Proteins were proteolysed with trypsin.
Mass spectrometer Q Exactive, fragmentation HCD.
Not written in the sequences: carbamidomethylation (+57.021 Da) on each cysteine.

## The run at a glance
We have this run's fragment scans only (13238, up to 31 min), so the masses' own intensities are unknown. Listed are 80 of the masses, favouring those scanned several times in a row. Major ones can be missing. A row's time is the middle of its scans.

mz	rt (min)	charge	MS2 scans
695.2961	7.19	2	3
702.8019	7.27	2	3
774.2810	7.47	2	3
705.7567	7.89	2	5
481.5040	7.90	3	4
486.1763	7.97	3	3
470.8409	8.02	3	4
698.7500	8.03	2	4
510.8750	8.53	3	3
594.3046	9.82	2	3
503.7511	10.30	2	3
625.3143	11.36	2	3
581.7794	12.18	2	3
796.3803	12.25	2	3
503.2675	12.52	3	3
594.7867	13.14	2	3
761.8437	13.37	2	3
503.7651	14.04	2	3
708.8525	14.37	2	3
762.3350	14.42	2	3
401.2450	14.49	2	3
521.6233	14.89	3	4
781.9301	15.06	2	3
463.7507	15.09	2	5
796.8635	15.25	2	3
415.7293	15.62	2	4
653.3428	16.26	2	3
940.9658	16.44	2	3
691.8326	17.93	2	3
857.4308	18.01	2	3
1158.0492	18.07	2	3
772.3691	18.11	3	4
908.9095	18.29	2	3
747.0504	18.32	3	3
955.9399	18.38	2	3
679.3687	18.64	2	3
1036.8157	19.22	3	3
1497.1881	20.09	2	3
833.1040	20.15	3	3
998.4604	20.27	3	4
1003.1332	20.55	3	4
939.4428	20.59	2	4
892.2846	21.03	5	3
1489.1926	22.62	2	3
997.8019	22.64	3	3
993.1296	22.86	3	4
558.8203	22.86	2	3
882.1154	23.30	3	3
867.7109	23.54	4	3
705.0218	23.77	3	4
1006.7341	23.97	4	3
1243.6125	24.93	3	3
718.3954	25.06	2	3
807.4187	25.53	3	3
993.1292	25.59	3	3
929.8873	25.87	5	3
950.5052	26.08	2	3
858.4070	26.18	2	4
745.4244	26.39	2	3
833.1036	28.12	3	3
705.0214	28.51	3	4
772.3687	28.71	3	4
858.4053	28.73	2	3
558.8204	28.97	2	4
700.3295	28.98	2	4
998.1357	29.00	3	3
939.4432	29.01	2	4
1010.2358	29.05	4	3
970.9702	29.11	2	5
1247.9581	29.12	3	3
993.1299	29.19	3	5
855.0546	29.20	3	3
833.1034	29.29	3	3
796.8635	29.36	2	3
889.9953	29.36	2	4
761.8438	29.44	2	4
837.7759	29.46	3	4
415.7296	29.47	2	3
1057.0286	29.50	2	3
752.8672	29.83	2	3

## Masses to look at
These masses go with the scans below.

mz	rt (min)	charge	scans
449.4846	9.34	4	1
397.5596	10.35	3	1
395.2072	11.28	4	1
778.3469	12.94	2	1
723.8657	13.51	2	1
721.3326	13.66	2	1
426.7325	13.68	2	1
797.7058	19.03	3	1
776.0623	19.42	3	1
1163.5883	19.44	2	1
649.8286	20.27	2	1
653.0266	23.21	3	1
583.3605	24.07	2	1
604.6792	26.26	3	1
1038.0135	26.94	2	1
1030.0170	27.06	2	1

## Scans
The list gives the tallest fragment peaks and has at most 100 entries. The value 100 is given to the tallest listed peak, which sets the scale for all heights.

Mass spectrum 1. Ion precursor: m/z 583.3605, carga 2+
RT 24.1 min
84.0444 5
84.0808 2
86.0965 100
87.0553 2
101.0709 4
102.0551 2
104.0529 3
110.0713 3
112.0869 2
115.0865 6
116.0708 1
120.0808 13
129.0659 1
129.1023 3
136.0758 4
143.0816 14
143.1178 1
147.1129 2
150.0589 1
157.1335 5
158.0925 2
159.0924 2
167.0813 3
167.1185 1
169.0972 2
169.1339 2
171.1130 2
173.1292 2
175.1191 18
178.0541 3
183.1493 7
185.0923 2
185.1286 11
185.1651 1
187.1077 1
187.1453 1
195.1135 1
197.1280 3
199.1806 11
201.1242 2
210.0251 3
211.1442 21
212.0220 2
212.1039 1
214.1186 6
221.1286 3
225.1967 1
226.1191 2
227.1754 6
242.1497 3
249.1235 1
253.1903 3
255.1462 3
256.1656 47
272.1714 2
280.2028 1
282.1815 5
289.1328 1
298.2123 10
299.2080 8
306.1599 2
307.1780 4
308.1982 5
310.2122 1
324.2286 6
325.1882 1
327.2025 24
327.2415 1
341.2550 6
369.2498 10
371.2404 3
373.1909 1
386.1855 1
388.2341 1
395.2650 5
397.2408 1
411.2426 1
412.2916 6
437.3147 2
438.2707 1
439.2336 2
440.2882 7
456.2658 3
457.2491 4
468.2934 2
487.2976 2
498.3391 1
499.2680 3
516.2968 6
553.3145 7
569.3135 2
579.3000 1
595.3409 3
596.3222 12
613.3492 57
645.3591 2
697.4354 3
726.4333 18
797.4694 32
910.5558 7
Assigned peaks: immonium L/I 86.0965 | immonium M 104.0529 | immonium R-NH3 112.0869 | a2 115.0865 | b2 143.0816 | int. AL-CO 157.1335 | y1-NH3 158.0925 | int. PP-CO 167.1185 | y1 175.1191 | int. LP-CO 183.1493 | int. AL 185.1286 | int. PP 195.1135 | int. LI-CO 199.1806 | int. LP 211.1442 | int. LI 227.1754 | b3 256.1656 | int. ALP 282.1815 | y2-NH3 289.1328 | int. ALI 298.2123 | y2 306.1599 | y5++ 307.1780 | int. LPP 308.1982 | a4 341.2550 | b4 369.2498 | int. IALP 395.2650 | a5 412.2916 | b5 440.2882 | y4-NH3 499.2680 | y4 516.2968 | y5-NH3 596.3222 | y5 613.3492 | y6 726.4333 | y7 797.4694 | y8 910.5558
Best hit: AALIALPPLMR - 0.99

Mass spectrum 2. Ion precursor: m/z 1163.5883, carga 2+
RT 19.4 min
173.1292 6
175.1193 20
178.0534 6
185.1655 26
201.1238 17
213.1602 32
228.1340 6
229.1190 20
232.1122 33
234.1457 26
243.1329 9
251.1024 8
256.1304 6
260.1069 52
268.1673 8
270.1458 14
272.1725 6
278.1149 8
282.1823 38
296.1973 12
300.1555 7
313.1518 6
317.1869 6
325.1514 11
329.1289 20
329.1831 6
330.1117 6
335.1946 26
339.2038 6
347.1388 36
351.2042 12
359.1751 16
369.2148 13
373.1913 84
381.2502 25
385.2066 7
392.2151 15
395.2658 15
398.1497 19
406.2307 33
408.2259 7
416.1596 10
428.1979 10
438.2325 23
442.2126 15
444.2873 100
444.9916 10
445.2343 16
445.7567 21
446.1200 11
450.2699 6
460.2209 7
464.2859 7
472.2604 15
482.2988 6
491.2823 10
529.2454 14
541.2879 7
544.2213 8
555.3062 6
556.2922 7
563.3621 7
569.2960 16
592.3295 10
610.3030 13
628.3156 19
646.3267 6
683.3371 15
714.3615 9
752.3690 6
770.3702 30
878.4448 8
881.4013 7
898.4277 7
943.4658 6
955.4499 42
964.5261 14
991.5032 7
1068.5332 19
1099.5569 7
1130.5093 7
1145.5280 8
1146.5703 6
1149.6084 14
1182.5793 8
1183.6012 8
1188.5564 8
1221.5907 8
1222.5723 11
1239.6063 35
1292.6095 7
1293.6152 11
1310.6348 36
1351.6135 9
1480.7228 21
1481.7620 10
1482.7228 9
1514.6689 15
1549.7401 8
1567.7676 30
Assigned peaks: a2 185.1655 | b2 213.1602 | y2 234.1457 | int. CVS-H2O 329.1289 | int. SGIA 329.1831 | y3 335.1946 | int. CVS 347.1388 | int. VCV 359.1751 | b3 373.1913 | y4 406.2307 | b4 472.2604 | y5 569.2960 | b6-H2O 628.3156 | b6 646.3267 | y6 683.3371 | y7 770.3702 | y8-NH3 881.4013 | y8 898.4277 | y9 955.4499 | y10 1068.5332 | y11 1182.5793 | y12-H2O 1221.5907 | y12-NH3 1222.5723 | y12 1239.6063 | y13-NH3 1293.6152 | y13 1310.6348 | y16 1567.7676
Best hit: IVCVSSISGIAGNLGQSNYATSK - 0.99

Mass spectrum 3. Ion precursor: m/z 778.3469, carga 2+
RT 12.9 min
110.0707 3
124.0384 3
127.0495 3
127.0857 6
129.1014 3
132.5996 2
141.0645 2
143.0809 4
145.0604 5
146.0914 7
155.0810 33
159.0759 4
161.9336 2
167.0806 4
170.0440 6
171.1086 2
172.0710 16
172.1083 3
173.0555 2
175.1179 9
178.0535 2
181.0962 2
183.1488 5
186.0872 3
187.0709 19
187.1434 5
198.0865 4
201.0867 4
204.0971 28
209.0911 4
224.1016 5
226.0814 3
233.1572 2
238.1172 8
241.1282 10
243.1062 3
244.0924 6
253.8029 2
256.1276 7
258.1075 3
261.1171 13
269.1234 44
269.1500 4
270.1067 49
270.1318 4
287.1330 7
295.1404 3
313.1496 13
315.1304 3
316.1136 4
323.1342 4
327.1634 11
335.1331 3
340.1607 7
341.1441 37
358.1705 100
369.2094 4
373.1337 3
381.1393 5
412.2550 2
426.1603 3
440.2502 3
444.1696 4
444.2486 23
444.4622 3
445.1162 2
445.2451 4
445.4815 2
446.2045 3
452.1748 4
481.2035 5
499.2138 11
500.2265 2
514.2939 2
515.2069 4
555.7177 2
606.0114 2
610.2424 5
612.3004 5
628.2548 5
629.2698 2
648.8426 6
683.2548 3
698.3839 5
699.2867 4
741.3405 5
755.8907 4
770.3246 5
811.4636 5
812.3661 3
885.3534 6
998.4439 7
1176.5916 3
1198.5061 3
Assigned peaks: nothing assigned
Best hit: not identified

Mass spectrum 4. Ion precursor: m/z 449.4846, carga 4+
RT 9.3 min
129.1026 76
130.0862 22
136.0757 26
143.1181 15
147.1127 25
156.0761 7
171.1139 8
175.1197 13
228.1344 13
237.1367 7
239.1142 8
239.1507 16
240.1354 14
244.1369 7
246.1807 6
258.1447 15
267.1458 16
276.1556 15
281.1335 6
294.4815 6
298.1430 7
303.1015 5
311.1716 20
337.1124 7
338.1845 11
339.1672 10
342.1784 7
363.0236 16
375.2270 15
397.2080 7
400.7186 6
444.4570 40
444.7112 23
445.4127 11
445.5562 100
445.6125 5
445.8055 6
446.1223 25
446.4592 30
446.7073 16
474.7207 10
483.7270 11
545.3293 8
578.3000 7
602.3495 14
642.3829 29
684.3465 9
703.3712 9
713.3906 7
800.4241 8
Assigned peaks: y1-H2O 129.1026 | y1-NH3 130.0862 | y1 147.1127 | int. GGI 228.1344 | b2 239.1142 | y2-H2O 258.1447 | y2 276.1556 | b6++ 338.1845 | int. GVQG 342.1784 | y3 375.2270 | b8-NH3++ 446.7073 | b9-H2O++ 474.7207 | b9++ 483.7270 | y5 545.3293 | b5 578.3000 | y6 602.3495
Best hit: HTKPNPM[+15.9949]SGVQGGIVEK - 0.99

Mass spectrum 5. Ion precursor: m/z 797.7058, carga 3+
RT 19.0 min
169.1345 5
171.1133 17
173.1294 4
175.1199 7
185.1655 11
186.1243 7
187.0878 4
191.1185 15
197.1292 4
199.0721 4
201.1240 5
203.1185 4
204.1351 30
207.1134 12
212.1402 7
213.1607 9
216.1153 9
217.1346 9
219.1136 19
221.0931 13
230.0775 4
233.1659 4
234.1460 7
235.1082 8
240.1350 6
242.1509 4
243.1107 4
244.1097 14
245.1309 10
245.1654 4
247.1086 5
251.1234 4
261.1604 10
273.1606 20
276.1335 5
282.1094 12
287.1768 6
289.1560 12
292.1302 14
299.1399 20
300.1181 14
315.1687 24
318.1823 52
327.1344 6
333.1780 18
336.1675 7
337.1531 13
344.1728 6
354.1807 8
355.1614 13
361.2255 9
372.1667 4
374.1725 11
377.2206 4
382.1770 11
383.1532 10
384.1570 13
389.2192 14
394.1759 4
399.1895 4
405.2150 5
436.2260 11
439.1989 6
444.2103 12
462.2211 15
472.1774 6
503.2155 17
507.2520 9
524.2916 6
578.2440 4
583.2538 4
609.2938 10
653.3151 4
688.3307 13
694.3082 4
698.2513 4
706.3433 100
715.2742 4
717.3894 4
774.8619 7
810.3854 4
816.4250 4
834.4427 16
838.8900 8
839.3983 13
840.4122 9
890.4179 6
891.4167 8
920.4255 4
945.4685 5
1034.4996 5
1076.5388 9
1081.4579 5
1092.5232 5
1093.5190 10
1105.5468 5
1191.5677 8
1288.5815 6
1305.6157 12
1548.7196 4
Assigned peaks: b2 171.1133 | y2-H2O 186.1243 | y2 204.1351 | int. YGA 292.1302 | y3-H2O 315.1687 | b3 318.1823 | y3 333.1780 | a4 361.2255 | int. GAGW 372.1667 | int. PFE 374.1725 | int. FAY 382.1770 | int. YYG 384.1570 | b4 389.2192 | y4-H2O 444.2103 | y4 462.2211 | int. NDNQ 472.1774 | int. PFEE 503.2155 | y5 609.2938 | y11++ 653.3151 | y6-H2O 688.3307 | y6 706.3433 | y13++ 774.8619 | y14++ 810.3854 | y7-H2O 816.4250 | y7 834.4427 | y15++ 838.8900 | y15++ M+1 839.3983 | y16++ 920.4255 | y8-NH3 945.4685 | y9 1076.5388 | y10 1191.5677 | y11-NH3 1288.5815 | y11 1305.6157 | y13 1548.7196
Best hit: GLFAYYGAGWNDNQKPFEEGK - 0.99

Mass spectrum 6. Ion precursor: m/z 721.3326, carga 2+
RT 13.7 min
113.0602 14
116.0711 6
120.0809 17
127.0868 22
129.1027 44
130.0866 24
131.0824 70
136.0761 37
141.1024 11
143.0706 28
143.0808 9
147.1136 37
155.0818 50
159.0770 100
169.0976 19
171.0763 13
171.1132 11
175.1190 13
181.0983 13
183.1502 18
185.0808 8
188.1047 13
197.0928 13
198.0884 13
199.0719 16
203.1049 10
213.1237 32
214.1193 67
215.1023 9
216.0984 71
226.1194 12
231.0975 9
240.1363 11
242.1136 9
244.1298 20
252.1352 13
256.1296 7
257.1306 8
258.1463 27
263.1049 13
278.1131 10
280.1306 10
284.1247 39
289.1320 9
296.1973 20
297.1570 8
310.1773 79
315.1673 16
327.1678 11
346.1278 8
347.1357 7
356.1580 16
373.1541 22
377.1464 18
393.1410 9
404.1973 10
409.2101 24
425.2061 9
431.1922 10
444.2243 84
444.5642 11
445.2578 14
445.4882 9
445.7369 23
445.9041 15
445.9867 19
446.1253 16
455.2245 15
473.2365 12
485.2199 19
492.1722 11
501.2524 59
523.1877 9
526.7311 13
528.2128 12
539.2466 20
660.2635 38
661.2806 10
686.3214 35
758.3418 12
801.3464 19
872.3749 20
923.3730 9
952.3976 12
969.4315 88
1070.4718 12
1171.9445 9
Assigned peaks: immonium F 120.0809 | y1-H2O 129.1027 | y1-NH3 130.0866 | a2 131.0824 | immonium Y 136.0761 | y1 147.1136 | b2 159.0770 | b3-H2O 240.1363 | b3 258.1463 | int. PAD 284.1247 | int. VNT-H2O 297.1570 | y2 310.1773 | int. VNT 315.1673 | int. DFN 377.1464 | int. NDY 393.1410 | y3 425.2061 | int. PADF 431.1922 | b5-H2O 455.2245 | b5 473.2365 | y8++ 485.2199 | int. DFND 492.1722 | y9-H2O++ 526.7311 | y4 539.2466 | int. PADFND 660.2635 | y5 686.3214 | y6 801.3464 | y7 872.3749 | y8-NH3 952.3976 | y8 969.4315 | y9 1070.4718
Best hit: SAVNTPADFNDYK - 0.99

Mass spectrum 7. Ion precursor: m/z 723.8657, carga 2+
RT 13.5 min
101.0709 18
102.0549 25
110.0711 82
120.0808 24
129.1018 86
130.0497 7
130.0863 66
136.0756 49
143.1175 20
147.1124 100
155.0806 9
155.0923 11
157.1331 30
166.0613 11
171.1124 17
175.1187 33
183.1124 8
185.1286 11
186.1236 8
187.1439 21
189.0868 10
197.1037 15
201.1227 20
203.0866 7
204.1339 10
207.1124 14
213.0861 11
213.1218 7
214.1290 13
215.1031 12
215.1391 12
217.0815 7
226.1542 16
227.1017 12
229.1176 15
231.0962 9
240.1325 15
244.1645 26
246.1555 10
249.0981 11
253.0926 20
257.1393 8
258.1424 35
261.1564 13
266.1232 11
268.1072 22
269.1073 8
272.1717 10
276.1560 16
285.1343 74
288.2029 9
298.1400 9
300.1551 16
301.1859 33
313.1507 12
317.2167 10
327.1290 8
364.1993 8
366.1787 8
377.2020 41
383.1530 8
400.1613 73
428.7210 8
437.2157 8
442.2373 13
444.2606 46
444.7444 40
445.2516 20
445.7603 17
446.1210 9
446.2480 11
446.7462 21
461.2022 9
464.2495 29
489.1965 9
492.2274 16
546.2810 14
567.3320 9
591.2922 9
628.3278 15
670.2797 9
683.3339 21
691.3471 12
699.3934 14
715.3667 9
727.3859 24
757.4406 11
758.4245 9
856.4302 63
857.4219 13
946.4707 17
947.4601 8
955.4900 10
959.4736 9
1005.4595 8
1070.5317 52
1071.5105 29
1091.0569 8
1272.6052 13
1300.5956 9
Assigned peaks: immonium E 102.0549 | y1-H2O 129.1018 | y1-NH3 130.0863 | y1 147.1124 | b2-NH3 197.1037 | b2 214.1290 | y2-H2O 258.1424 | y2 276.1560 | b6++ 364.1993 | y3 377.2020 | b7++ 428.7210 | b4 442.2373 | y4 492.2274 | y5 591.2922 | b5 628.3278 | a6 699.3934 | b6 727.3859 | b7 856.4302 | b8 955.4900 | b9 1070.5317 | b11 1300.5956
Best hit: GRVEWVEVDTEK - 0.99

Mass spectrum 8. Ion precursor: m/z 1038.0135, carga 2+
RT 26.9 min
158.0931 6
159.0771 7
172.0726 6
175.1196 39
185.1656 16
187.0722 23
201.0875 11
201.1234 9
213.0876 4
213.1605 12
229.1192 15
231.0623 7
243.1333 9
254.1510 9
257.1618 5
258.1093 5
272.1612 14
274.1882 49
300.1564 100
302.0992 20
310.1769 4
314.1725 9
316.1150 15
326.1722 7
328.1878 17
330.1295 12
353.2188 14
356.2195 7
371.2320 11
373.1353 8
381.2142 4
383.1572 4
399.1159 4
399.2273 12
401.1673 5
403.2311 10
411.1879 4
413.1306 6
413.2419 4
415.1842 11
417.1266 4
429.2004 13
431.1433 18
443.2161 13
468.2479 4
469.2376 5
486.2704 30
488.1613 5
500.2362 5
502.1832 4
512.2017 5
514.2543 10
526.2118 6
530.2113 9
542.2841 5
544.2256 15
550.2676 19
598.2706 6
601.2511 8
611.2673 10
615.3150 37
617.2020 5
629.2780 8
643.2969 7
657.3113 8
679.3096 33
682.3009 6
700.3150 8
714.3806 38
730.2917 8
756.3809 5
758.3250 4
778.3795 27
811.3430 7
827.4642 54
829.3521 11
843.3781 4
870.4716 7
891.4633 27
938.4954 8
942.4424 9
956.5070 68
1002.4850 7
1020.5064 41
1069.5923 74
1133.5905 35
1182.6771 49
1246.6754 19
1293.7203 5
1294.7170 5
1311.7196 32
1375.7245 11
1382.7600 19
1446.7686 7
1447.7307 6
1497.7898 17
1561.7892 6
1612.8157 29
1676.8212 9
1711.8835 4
Assigned peaks: y1-NH3 158.0931 | a2 159.0771 | y1 175.1196 | int. LV-CO 185.1656 | b2 187.0722 | int. AE 201.0875 | int. DL-CO 201.1234 | int. LV 213.1605 | int. DL 229.1192 | int. DD 231.0623 | int. EL 243.1333 | y2-NH3 257.1618 | a3 272.1612 | y2 274.1882 | b3 300.1564 | int. DDA 302.0992 | int. AEL 314.1725 | int. DAE 316.1150 | int. DLV 328.1878 | int. VDD 330.1295 | int. ELL 356.2195 | a4 371.2320 | b4-H2O 381.2142 | b4 399.2273 | int. VDDA 401.1673 | y3 403.2311 | int. DAEL 429.2004 | int. DDAE 431.1433 | int. DLVD 443.2161 | y4-CH4SO 486.2704 | b5 514.2543 | y4 550.2676 | b6-H2O 611.2673 | y5-CH4SO 615.3150 | b6 629.2780 | y5 679.3096 | b7-H2O 682.3009 | b7 700.3150 | y6-CH4SO 714.3806 | y6 778.3795 | b8-H2O 811.3430 | y7-CH4SO 827.4642 | b8 829.3521 | y7 891.4633 | b9 942.4424 | y8-CH4SO 956.5070 | y8 1020.5064 | y9-CH4SO 1069.5923 | y9 1133.5905 | y10-CH4SO 1182.6771 | y10 1246.6754 | y11-CH4SO 1311.7196 | y11 1375.7245 | y12-CH4SO 1382.7600 | y12 1446.7686 | y13-CH4SO 1497.7898 | y13 1561.7892 | y14-CH4SO 1612.8157 | y14 1676.8212 | y15-CH4SO 1711.8835
Best hit: ADLVDDAELLELVEM[+15.9949]EVR - 0.99

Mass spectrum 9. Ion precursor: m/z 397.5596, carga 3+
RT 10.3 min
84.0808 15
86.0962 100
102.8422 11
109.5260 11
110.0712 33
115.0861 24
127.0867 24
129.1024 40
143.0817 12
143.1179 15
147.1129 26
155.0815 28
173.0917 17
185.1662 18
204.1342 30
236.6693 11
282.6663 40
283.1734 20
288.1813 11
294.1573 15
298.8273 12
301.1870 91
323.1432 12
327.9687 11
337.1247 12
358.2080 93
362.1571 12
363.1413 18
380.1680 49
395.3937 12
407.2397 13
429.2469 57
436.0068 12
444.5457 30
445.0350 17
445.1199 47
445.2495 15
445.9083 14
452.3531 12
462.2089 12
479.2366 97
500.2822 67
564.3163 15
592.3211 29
Assigned peaks: immonium K-NH3 84.0808 | immonium L/I 86.0962 | immonium H 110.0712 | int. AA-CO 115.0861 | int. GP-CO 127.0867 | y1-H2O 129.1024 | int. AA 143.0817 | y1 147.1129 | int. GP 155.0815 | y2 204.1342 | int. HGV 294.1573 | y3 301.1870 | b3 323.1432 | y4 358.2080 | b4-H2O 362.1571 | b4-NH3 363.1413 | b4 380.1680 | int. HGVI 407.2397 | y5 429.2469 | b5-NH3 462.2089 | b5 479.2366 | y6 500.2822 | b6 592.3211
Best hit: ANHGVIVAAGPGK - 0.99

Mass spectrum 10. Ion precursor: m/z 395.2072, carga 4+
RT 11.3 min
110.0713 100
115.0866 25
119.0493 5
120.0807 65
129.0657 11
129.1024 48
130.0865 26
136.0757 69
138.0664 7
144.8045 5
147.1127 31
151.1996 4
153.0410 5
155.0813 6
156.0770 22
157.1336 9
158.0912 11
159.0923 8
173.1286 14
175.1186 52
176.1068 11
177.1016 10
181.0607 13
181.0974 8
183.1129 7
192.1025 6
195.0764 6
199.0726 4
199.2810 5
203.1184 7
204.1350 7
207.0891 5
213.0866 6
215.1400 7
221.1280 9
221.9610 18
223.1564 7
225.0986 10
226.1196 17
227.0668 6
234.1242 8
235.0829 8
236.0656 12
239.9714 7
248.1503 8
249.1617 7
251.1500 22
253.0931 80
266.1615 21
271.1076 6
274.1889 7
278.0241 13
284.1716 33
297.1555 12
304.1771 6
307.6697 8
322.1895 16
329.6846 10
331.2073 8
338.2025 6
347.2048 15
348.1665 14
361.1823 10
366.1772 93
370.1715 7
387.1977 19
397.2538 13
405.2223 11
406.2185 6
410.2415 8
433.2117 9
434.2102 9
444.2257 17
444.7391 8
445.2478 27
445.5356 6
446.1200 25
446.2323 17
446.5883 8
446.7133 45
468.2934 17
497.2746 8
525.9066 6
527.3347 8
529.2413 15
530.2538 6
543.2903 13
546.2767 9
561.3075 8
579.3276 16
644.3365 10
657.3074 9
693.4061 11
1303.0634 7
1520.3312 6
Assigned peaks: immonium H 110.0713 | y1-H2O 129.1024 | y1-NH3 130.0865 | immonium Y 136.0757 | y1 147.1127 | y2-H2O 266.1615 | y2 284.1716 | int. PQA 297.1555 | int. ALH 322.1895 | y6++ 347.2048 | b3-H2O 348.1665 | b3 366.1772 | y3 397.2538 | int. PQAL 410.2415 | y4 468.2934 | int. DHIY 529.2413 | y5-NH3 579.3276 | y6 693.4061
Best hit: IDHIYQDPQALHK - 0.98

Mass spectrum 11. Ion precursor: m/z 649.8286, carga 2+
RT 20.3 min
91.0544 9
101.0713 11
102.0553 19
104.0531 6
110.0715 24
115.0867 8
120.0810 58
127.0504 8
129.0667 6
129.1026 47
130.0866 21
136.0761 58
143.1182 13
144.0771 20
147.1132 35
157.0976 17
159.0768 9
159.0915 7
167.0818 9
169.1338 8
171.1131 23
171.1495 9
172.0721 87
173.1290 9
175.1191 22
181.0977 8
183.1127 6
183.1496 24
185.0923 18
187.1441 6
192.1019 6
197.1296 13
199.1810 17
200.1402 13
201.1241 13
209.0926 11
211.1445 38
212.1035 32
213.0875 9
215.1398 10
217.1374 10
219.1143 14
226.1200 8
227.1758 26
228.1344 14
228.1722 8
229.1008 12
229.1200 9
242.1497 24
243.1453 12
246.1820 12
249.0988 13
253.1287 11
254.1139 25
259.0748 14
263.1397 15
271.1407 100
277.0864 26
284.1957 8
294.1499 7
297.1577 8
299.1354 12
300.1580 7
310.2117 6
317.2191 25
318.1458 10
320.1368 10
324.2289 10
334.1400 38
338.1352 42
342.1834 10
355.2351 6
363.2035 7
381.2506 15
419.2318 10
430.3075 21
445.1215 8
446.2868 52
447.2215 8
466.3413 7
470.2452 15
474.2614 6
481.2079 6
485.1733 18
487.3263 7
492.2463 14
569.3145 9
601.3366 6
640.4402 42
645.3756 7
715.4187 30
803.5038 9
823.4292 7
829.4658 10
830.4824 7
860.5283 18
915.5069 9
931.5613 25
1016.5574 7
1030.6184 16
Assigned peaks: immonium Q 101.0713 | immonium E 102.0553 | immonium M 104.0531 | y1-H2O 129.1026 | y1-NH3 130.0866 | y1 147.1132 | a2 181.0977 | b2 209.0926 | y2-H2O 228.1722 | y2 246.1820 | b3 338.1352 | b4 485.1733 | y4 487.3263 | y5-NH3 601.3366 | y6 715.4187
Best hit: [-17.0265]-QPEM[+15.9949]VPMLQVK - 0.90

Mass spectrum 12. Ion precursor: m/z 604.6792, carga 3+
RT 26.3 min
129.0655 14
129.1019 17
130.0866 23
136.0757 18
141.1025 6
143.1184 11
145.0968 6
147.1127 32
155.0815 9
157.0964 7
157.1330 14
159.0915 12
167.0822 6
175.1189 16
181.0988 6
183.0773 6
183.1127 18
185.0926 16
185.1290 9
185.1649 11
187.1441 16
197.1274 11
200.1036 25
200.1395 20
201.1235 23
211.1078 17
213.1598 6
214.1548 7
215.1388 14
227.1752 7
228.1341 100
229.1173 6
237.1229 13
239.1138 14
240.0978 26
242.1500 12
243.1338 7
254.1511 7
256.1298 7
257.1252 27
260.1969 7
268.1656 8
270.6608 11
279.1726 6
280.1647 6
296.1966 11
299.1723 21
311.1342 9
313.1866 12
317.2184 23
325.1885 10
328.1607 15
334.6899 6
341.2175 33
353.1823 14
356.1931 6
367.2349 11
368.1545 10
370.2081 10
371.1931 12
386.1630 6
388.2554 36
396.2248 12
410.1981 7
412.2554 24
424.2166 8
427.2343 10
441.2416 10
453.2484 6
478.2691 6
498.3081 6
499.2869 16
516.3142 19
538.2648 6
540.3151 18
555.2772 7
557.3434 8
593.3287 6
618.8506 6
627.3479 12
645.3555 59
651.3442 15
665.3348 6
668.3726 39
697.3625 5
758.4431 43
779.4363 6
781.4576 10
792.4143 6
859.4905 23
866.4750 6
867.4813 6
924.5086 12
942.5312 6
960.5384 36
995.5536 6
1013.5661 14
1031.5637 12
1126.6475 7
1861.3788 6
Assigned peaks: int. AG 129.0655 | y1-H2O 129.1019 | y1-NH3 130.0866 | y1 147.1127 | int. LA-CO 157.1330 | int. LA 185.1290 | int. TL-CO 187.1441 | int. TL-H2O 197.1274 | int. AQ 200.1036 | a2 200.1395 | b2-NH3 211.1078 | int. QL-CO 214.1548 | int. TL 215.1388 | b2 228.1341 | int. QL 242.1500 | int. LE 243.1338 | int. QQ 257.1252 | y2 260.1969 | int. NLA 299.1723 | int. LAQ 313.1866 | y3 317.2184 | int. AQQ 328.1607 | b3 341.2175 | int. LEQ-H2O 353.1823 | int. QQL 370.2081 | int. LEQ 371.1931 | y4 388.2554 | b4 412.2554 | y5-NH3 499.2869 | y5 516.3142 | b5 540.3151 | y6-H2O 627.3479 | y6 645.3555 | b6-NH3 651.3442 | b6 668.3726 | y7 758.4431 | b7 781.4576 | y8 859.4905 | y9-H2O 942.5312 | y9 960.5384 | y10-H2O 1013.5661 | y10 1031.5637 | y11-H2O 1126.6475
Best hit: INLAQQLATTLEQAGIK - 0.99

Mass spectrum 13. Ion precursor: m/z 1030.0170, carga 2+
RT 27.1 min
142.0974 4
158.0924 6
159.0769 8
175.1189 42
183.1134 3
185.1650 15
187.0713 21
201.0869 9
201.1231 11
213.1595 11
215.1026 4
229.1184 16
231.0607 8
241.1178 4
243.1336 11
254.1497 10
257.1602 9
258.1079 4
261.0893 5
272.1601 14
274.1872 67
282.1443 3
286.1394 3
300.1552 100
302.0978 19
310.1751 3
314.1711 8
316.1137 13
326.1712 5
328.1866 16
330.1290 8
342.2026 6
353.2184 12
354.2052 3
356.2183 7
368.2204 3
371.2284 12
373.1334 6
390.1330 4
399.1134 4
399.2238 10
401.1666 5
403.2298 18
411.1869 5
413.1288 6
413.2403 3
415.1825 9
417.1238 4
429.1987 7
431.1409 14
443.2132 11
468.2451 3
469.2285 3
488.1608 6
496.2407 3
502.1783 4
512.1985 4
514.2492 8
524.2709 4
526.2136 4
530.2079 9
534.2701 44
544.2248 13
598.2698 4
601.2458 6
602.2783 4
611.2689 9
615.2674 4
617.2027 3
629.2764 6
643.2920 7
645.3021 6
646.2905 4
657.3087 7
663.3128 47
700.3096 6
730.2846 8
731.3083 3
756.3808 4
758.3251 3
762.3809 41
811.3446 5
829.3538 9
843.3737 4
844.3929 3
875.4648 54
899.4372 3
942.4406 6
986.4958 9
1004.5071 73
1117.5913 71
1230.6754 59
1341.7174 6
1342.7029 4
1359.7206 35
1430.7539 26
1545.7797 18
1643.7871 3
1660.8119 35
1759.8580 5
Against scan 8, the neutral mass is about 15.99 Da lighter. Shared peaks include that scan's b5, b6, b7, b8, b9, y1, y2 and y3. Shifted by that mass: that scan's y4 to 534.2701, y5 to 663.3128, y6 to 762.3809, y7 to 875.4648, y8 to 1004.5071.
Assigned peaks: y1-NH3 158.0924 | a2 159.0769 | y1 175.1189 | int. LV-CO 185.1650 | b2 187.0713 | int. AE 201.0869 | int. DL-CO 201.1231 | int. LV 213.1595 | int. VD 215.1026 | int. DL 229.1184 | int. DD 231.0607 | int. EL 243.1336 | y2-NH3 257.1602 | int. EM 261.0893 | a3 272.1601 | y2 274.1872 | b3-H2O 282.1443 | b3 300.1552 | int. DDA 302.0978 | int. AEL 314.1711 | int. DAE 316.1137 | int. DLV 328.1866 | int. VDD 330.1290 | int. ELV 342.2026 | int. ELL 356.2183 | a4 371.2284 | int. EME 390.1330 | b4 399.2238 | int. VDDA 401.1666 | y3 403.2298 | int. DAEL 429.1987 | int. DDAE 431.1409 | int. DLVD 443.2132 | b5-H2O 496.2407 | b5 514.2492 | y4 534.2701 | b6-H2O 611.2689 | b6 629.2764 | y5-H2O 645.3021 | y5-NH3 646.2905 | y5 663.3128 | b7 700.3096 | y6 762.3809 | b8-H2O 811.3446 | b8 829.3538 | y7 875.4648 | b9 942.4406 | y8-H2O 986.4958 | y8 1004.5071 | y9 1117.5913 | y10 1230.6754 | y11-H2O 1341.7174 | y11-NH3 1342.7029 | y11 1359.7206 | y12 1430.7539 | y13 1545.7797 | y14-NH3 1643.7871 | y14 1660.8119
Best hit: ADLVDDAELLELVEMEVR - 0.99

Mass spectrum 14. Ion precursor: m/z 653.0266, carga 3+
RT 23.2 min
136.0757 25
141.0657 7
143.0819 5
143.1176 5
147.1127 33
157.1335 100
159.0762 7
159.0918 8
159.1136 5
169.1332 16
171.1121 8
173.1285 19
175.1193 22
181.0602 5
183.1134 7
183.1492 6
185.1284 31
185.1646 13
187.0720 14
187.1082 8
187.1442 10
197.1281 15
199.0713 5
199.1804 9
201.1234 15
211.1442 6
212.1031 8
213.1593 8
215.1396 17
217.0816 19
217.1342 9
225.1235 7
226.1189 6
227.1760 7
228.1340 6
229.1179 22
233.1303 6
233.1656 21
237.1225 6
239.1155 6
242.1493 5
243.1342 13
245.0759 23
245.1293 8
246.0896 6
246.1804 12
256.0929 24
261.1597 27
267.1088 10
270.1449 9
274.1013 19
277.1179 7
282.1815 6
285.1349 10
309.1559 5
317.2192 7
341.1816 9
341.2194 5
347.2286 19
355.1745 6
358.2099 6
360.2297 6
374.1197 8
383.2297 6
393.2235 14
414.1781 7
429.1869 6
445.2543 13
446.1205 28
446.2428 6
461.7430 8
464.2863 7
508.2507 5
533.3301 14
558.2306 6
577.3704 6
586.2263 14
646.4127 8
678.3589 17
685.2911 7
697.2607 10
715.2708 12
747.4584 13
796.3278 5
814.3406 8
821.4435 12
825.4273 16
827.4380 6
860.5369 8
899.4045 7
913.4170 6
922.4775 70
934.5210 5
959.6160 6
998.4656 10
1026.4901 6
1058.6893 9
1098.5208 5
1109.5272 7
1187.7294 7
Assigned peaks: y1 147.1127 | a2 157.1335 | b2 185.1284 | y4-NH3++ 215.1396 | y2 246.1804 | y3 347.2286 | int. FHE 414.1781 | y5 533.3301 | y6 646.4127 | y7 747.4584 | y8 860.5369 | b8 899.4045 | y17-H2O++ 934.5210 | y9 959.6160 | b9 998.4656 | y10 1058.6893 | y11 1187.7294
Best hit: ALEGDFHEVVLTLSVTVK - 0.99

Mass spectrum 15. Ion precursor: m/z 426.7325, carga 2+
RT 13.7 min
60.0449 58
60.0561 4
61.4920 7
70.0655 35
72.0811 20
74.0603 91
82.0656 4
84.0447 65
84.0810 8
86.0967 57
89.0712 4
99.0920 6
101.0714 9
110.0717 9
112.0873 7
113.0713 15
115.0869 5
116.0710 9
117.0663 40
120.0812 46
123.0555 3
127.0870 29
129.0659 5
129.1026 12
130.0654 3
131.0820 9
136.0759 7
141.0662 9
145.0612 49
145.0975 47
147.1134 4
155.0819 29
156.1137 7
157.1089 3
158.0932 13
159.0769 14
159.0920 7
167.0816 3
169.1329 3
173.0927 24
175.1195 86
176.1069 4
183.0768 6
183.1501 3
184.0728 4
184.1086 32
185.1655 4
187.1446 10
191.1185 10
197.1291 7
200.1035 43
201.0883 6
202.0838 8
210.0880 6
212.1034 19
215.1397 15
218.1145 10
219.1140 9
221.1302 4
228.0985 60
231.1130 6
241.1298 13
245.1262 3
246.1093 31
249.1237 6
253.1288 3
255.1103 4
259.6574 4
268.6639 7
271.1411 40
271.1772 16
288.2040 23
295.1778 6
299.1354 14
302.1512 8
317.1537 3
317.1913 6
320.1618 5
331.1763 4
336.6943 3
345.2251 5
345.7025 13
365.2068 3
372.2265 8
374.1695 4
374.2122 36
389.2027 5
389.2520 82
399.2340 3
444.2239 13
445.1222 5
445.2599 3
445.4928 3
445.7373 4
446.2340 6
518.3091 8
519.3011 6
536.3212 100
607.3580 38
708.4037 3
Assigned peaks: a1 60.0449 | immonium T 74.0603 | immonium L/I 86.0967 | immonium R-NH3 112.0873 | a2 117.0663 | immonium F 120.0812 | int. GT-CO 131.0820 | int. GT-H2O 141.0662 | b2 145.0612 | int. TA-CO 145.0975 | int. TA-H2O 155.0819 | y1-H2O 157.1089 | y1-NH3 158.0932 | int. GT 159.0769 | int. TA 173.0927 | y1 175.1195 | int. TL-CO 187.1446 | int. AF-CO 191.1185 | int. TL-H2O 197.1291 | int. TL 215.1397 | a3 218.1145 | int. AF 219.1140 | int. FT-CO 221.1302 | b3-H2O 228.0985 | int. FT-H2O 231.1130 | b3 246.1093 | int. FT 249.1237 | y4-H2O++ 259.6574 | y4++ 268.6639 | y2-NH3 271.1772 | y2 288.2040 | y5-H2O++ 295.1778 | b4-H2O 299.1354 | int. TAF-H2O 302.1512 | int. TAF 320.1618 | y6-H2O++ 345.7025 | y3-NH3 372.2265 | y7-H2O++ 374.2122 | y3 389.2520 | y4-H2O 518.3091 | y4 536.3212 | y5 607.3580 | y6 708.4037
Best hit: SGTAFTLR - 0.99

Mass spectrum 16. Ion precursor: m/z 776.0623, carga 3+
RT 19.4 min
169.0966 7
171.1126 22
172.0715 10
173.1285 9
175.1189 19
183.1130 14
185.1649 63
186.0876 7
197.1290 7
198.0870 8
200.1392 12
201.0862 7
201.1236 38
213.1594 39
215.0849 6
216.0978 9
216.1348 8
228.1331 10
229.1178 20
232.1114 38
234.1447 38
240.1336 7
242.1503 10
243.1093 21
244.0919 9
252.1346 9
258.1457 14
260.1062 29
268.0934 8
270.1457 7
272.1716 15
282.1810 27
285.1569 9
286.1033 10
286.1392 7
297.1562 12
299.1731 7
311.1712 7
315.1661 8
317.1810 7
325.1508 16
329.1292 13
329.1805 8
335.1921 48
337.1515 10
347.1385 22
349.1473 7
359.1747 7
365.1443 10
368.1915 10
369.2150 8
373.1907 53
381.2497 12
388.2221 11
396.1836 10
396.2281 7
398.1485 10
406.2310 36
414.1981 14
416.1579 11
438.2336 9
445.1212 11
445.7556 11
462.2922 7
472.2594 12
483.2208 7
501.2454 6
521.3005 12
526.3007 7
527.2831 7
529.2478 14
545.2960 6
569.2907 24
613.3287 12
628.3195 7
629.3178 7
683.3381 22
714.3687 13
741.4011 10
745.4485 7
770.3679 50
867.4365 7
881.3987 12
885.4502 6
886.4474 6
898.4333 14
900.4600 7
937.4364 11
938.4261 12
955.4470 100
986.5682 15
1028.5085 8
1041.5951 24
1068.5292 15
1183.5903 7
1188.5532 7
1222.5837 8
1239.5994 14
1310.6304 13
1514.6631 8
Same neutral mass as scan 2, in a different charge state and at about the same time. Recurring here: that scan's y5, y6, y7, y8, y9, y10, y12 and y13.
Assigned peaks: int. GI 171.1126 | int. GN 172.0715 | int. SI-CO 173.1285 | int. SI-H2O 183.1130 | a2 185.1649 | int. GQ 186.0876 | int. QS-H2O 198.0870 | int. NL-CO 200.1392 | int. SI 201.1236 | b2 213.1594 | int. QS 216.0978 | y2-H2O 216.1348 | int. NL 228.1331 | int. VC-CO 232.1114 | y2 234.1447 | int. ISG-H2O 240.1336 | int. GIA 242.1503 | int. AGN 243.1093 | int. ISG 258.1457 | int. VC 260.1062 | int. GNL 285.1569 | int. LGQ 299.1731 | y3-H2O 317.1810 | int. CVS-H2O 329.1292 | int. SGIA 329.1805 | y3 335.1921 | int. CVS 347.1385 | int. VCV 359.1747 | int. SNY 365.1443 | b3 373.1907 | y4-H2O 388.2221 | y4 406.2310 | b4 472.2594 | y5 569.2907 | b6-H2O 628.3195 | y6 683.3381 | b7-H2O 741.4011 | y7 770.3679 | y8-NH3 881.3987 | b9-H2O 885.4502 | b9-H2O M+1 886.4474 | y8 898.4333 | y9-H2O 937.4364 | y9-NH3 938.4261 | y9 955.4470 | y10 1068.5292 | y12-NH3 1222.5837 | y12 1239.5994 | y13 1310.6304
Best hit: IVCVSSISGIAGNLGQSNYATSK - 0.99

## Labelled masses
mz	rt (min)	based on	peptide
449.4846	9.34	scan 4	HTKPNPM[+15.9949]SGVQGGIVEK
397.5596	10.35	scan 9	ANHGVIVAAGPGK
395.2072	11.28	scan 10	IDHIYQDPQALHK
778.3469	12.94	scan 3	unlabelled
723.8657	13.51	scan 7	GRVEWVEVDTEK
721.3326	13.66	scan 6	SAVNTPADFNDYK
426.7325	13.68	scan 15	SGTAFTLR
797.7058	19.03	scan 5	GLFAYYGAGWNDNQKPFEEGK
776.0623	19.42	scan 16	IVCVSSISGIAGNLGQSNYATSK
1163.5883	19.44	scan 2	IVCVSSISGIAGNLGQSNYATSK
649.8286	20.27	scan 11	[-17.0265]-QPEM[+15.9949]VPMLQVK
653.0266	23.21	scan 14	ALEGDFHEVVLTLSVTVK
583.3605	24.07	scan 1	AALIALPPLMR
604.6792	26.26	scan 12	INLAQQLATTLEQAGIK
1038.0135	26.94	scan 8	ADLVDDAELLELVEM[+15.9949]EVR
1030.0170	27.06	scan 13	ADLVDDAELLELVEMEVR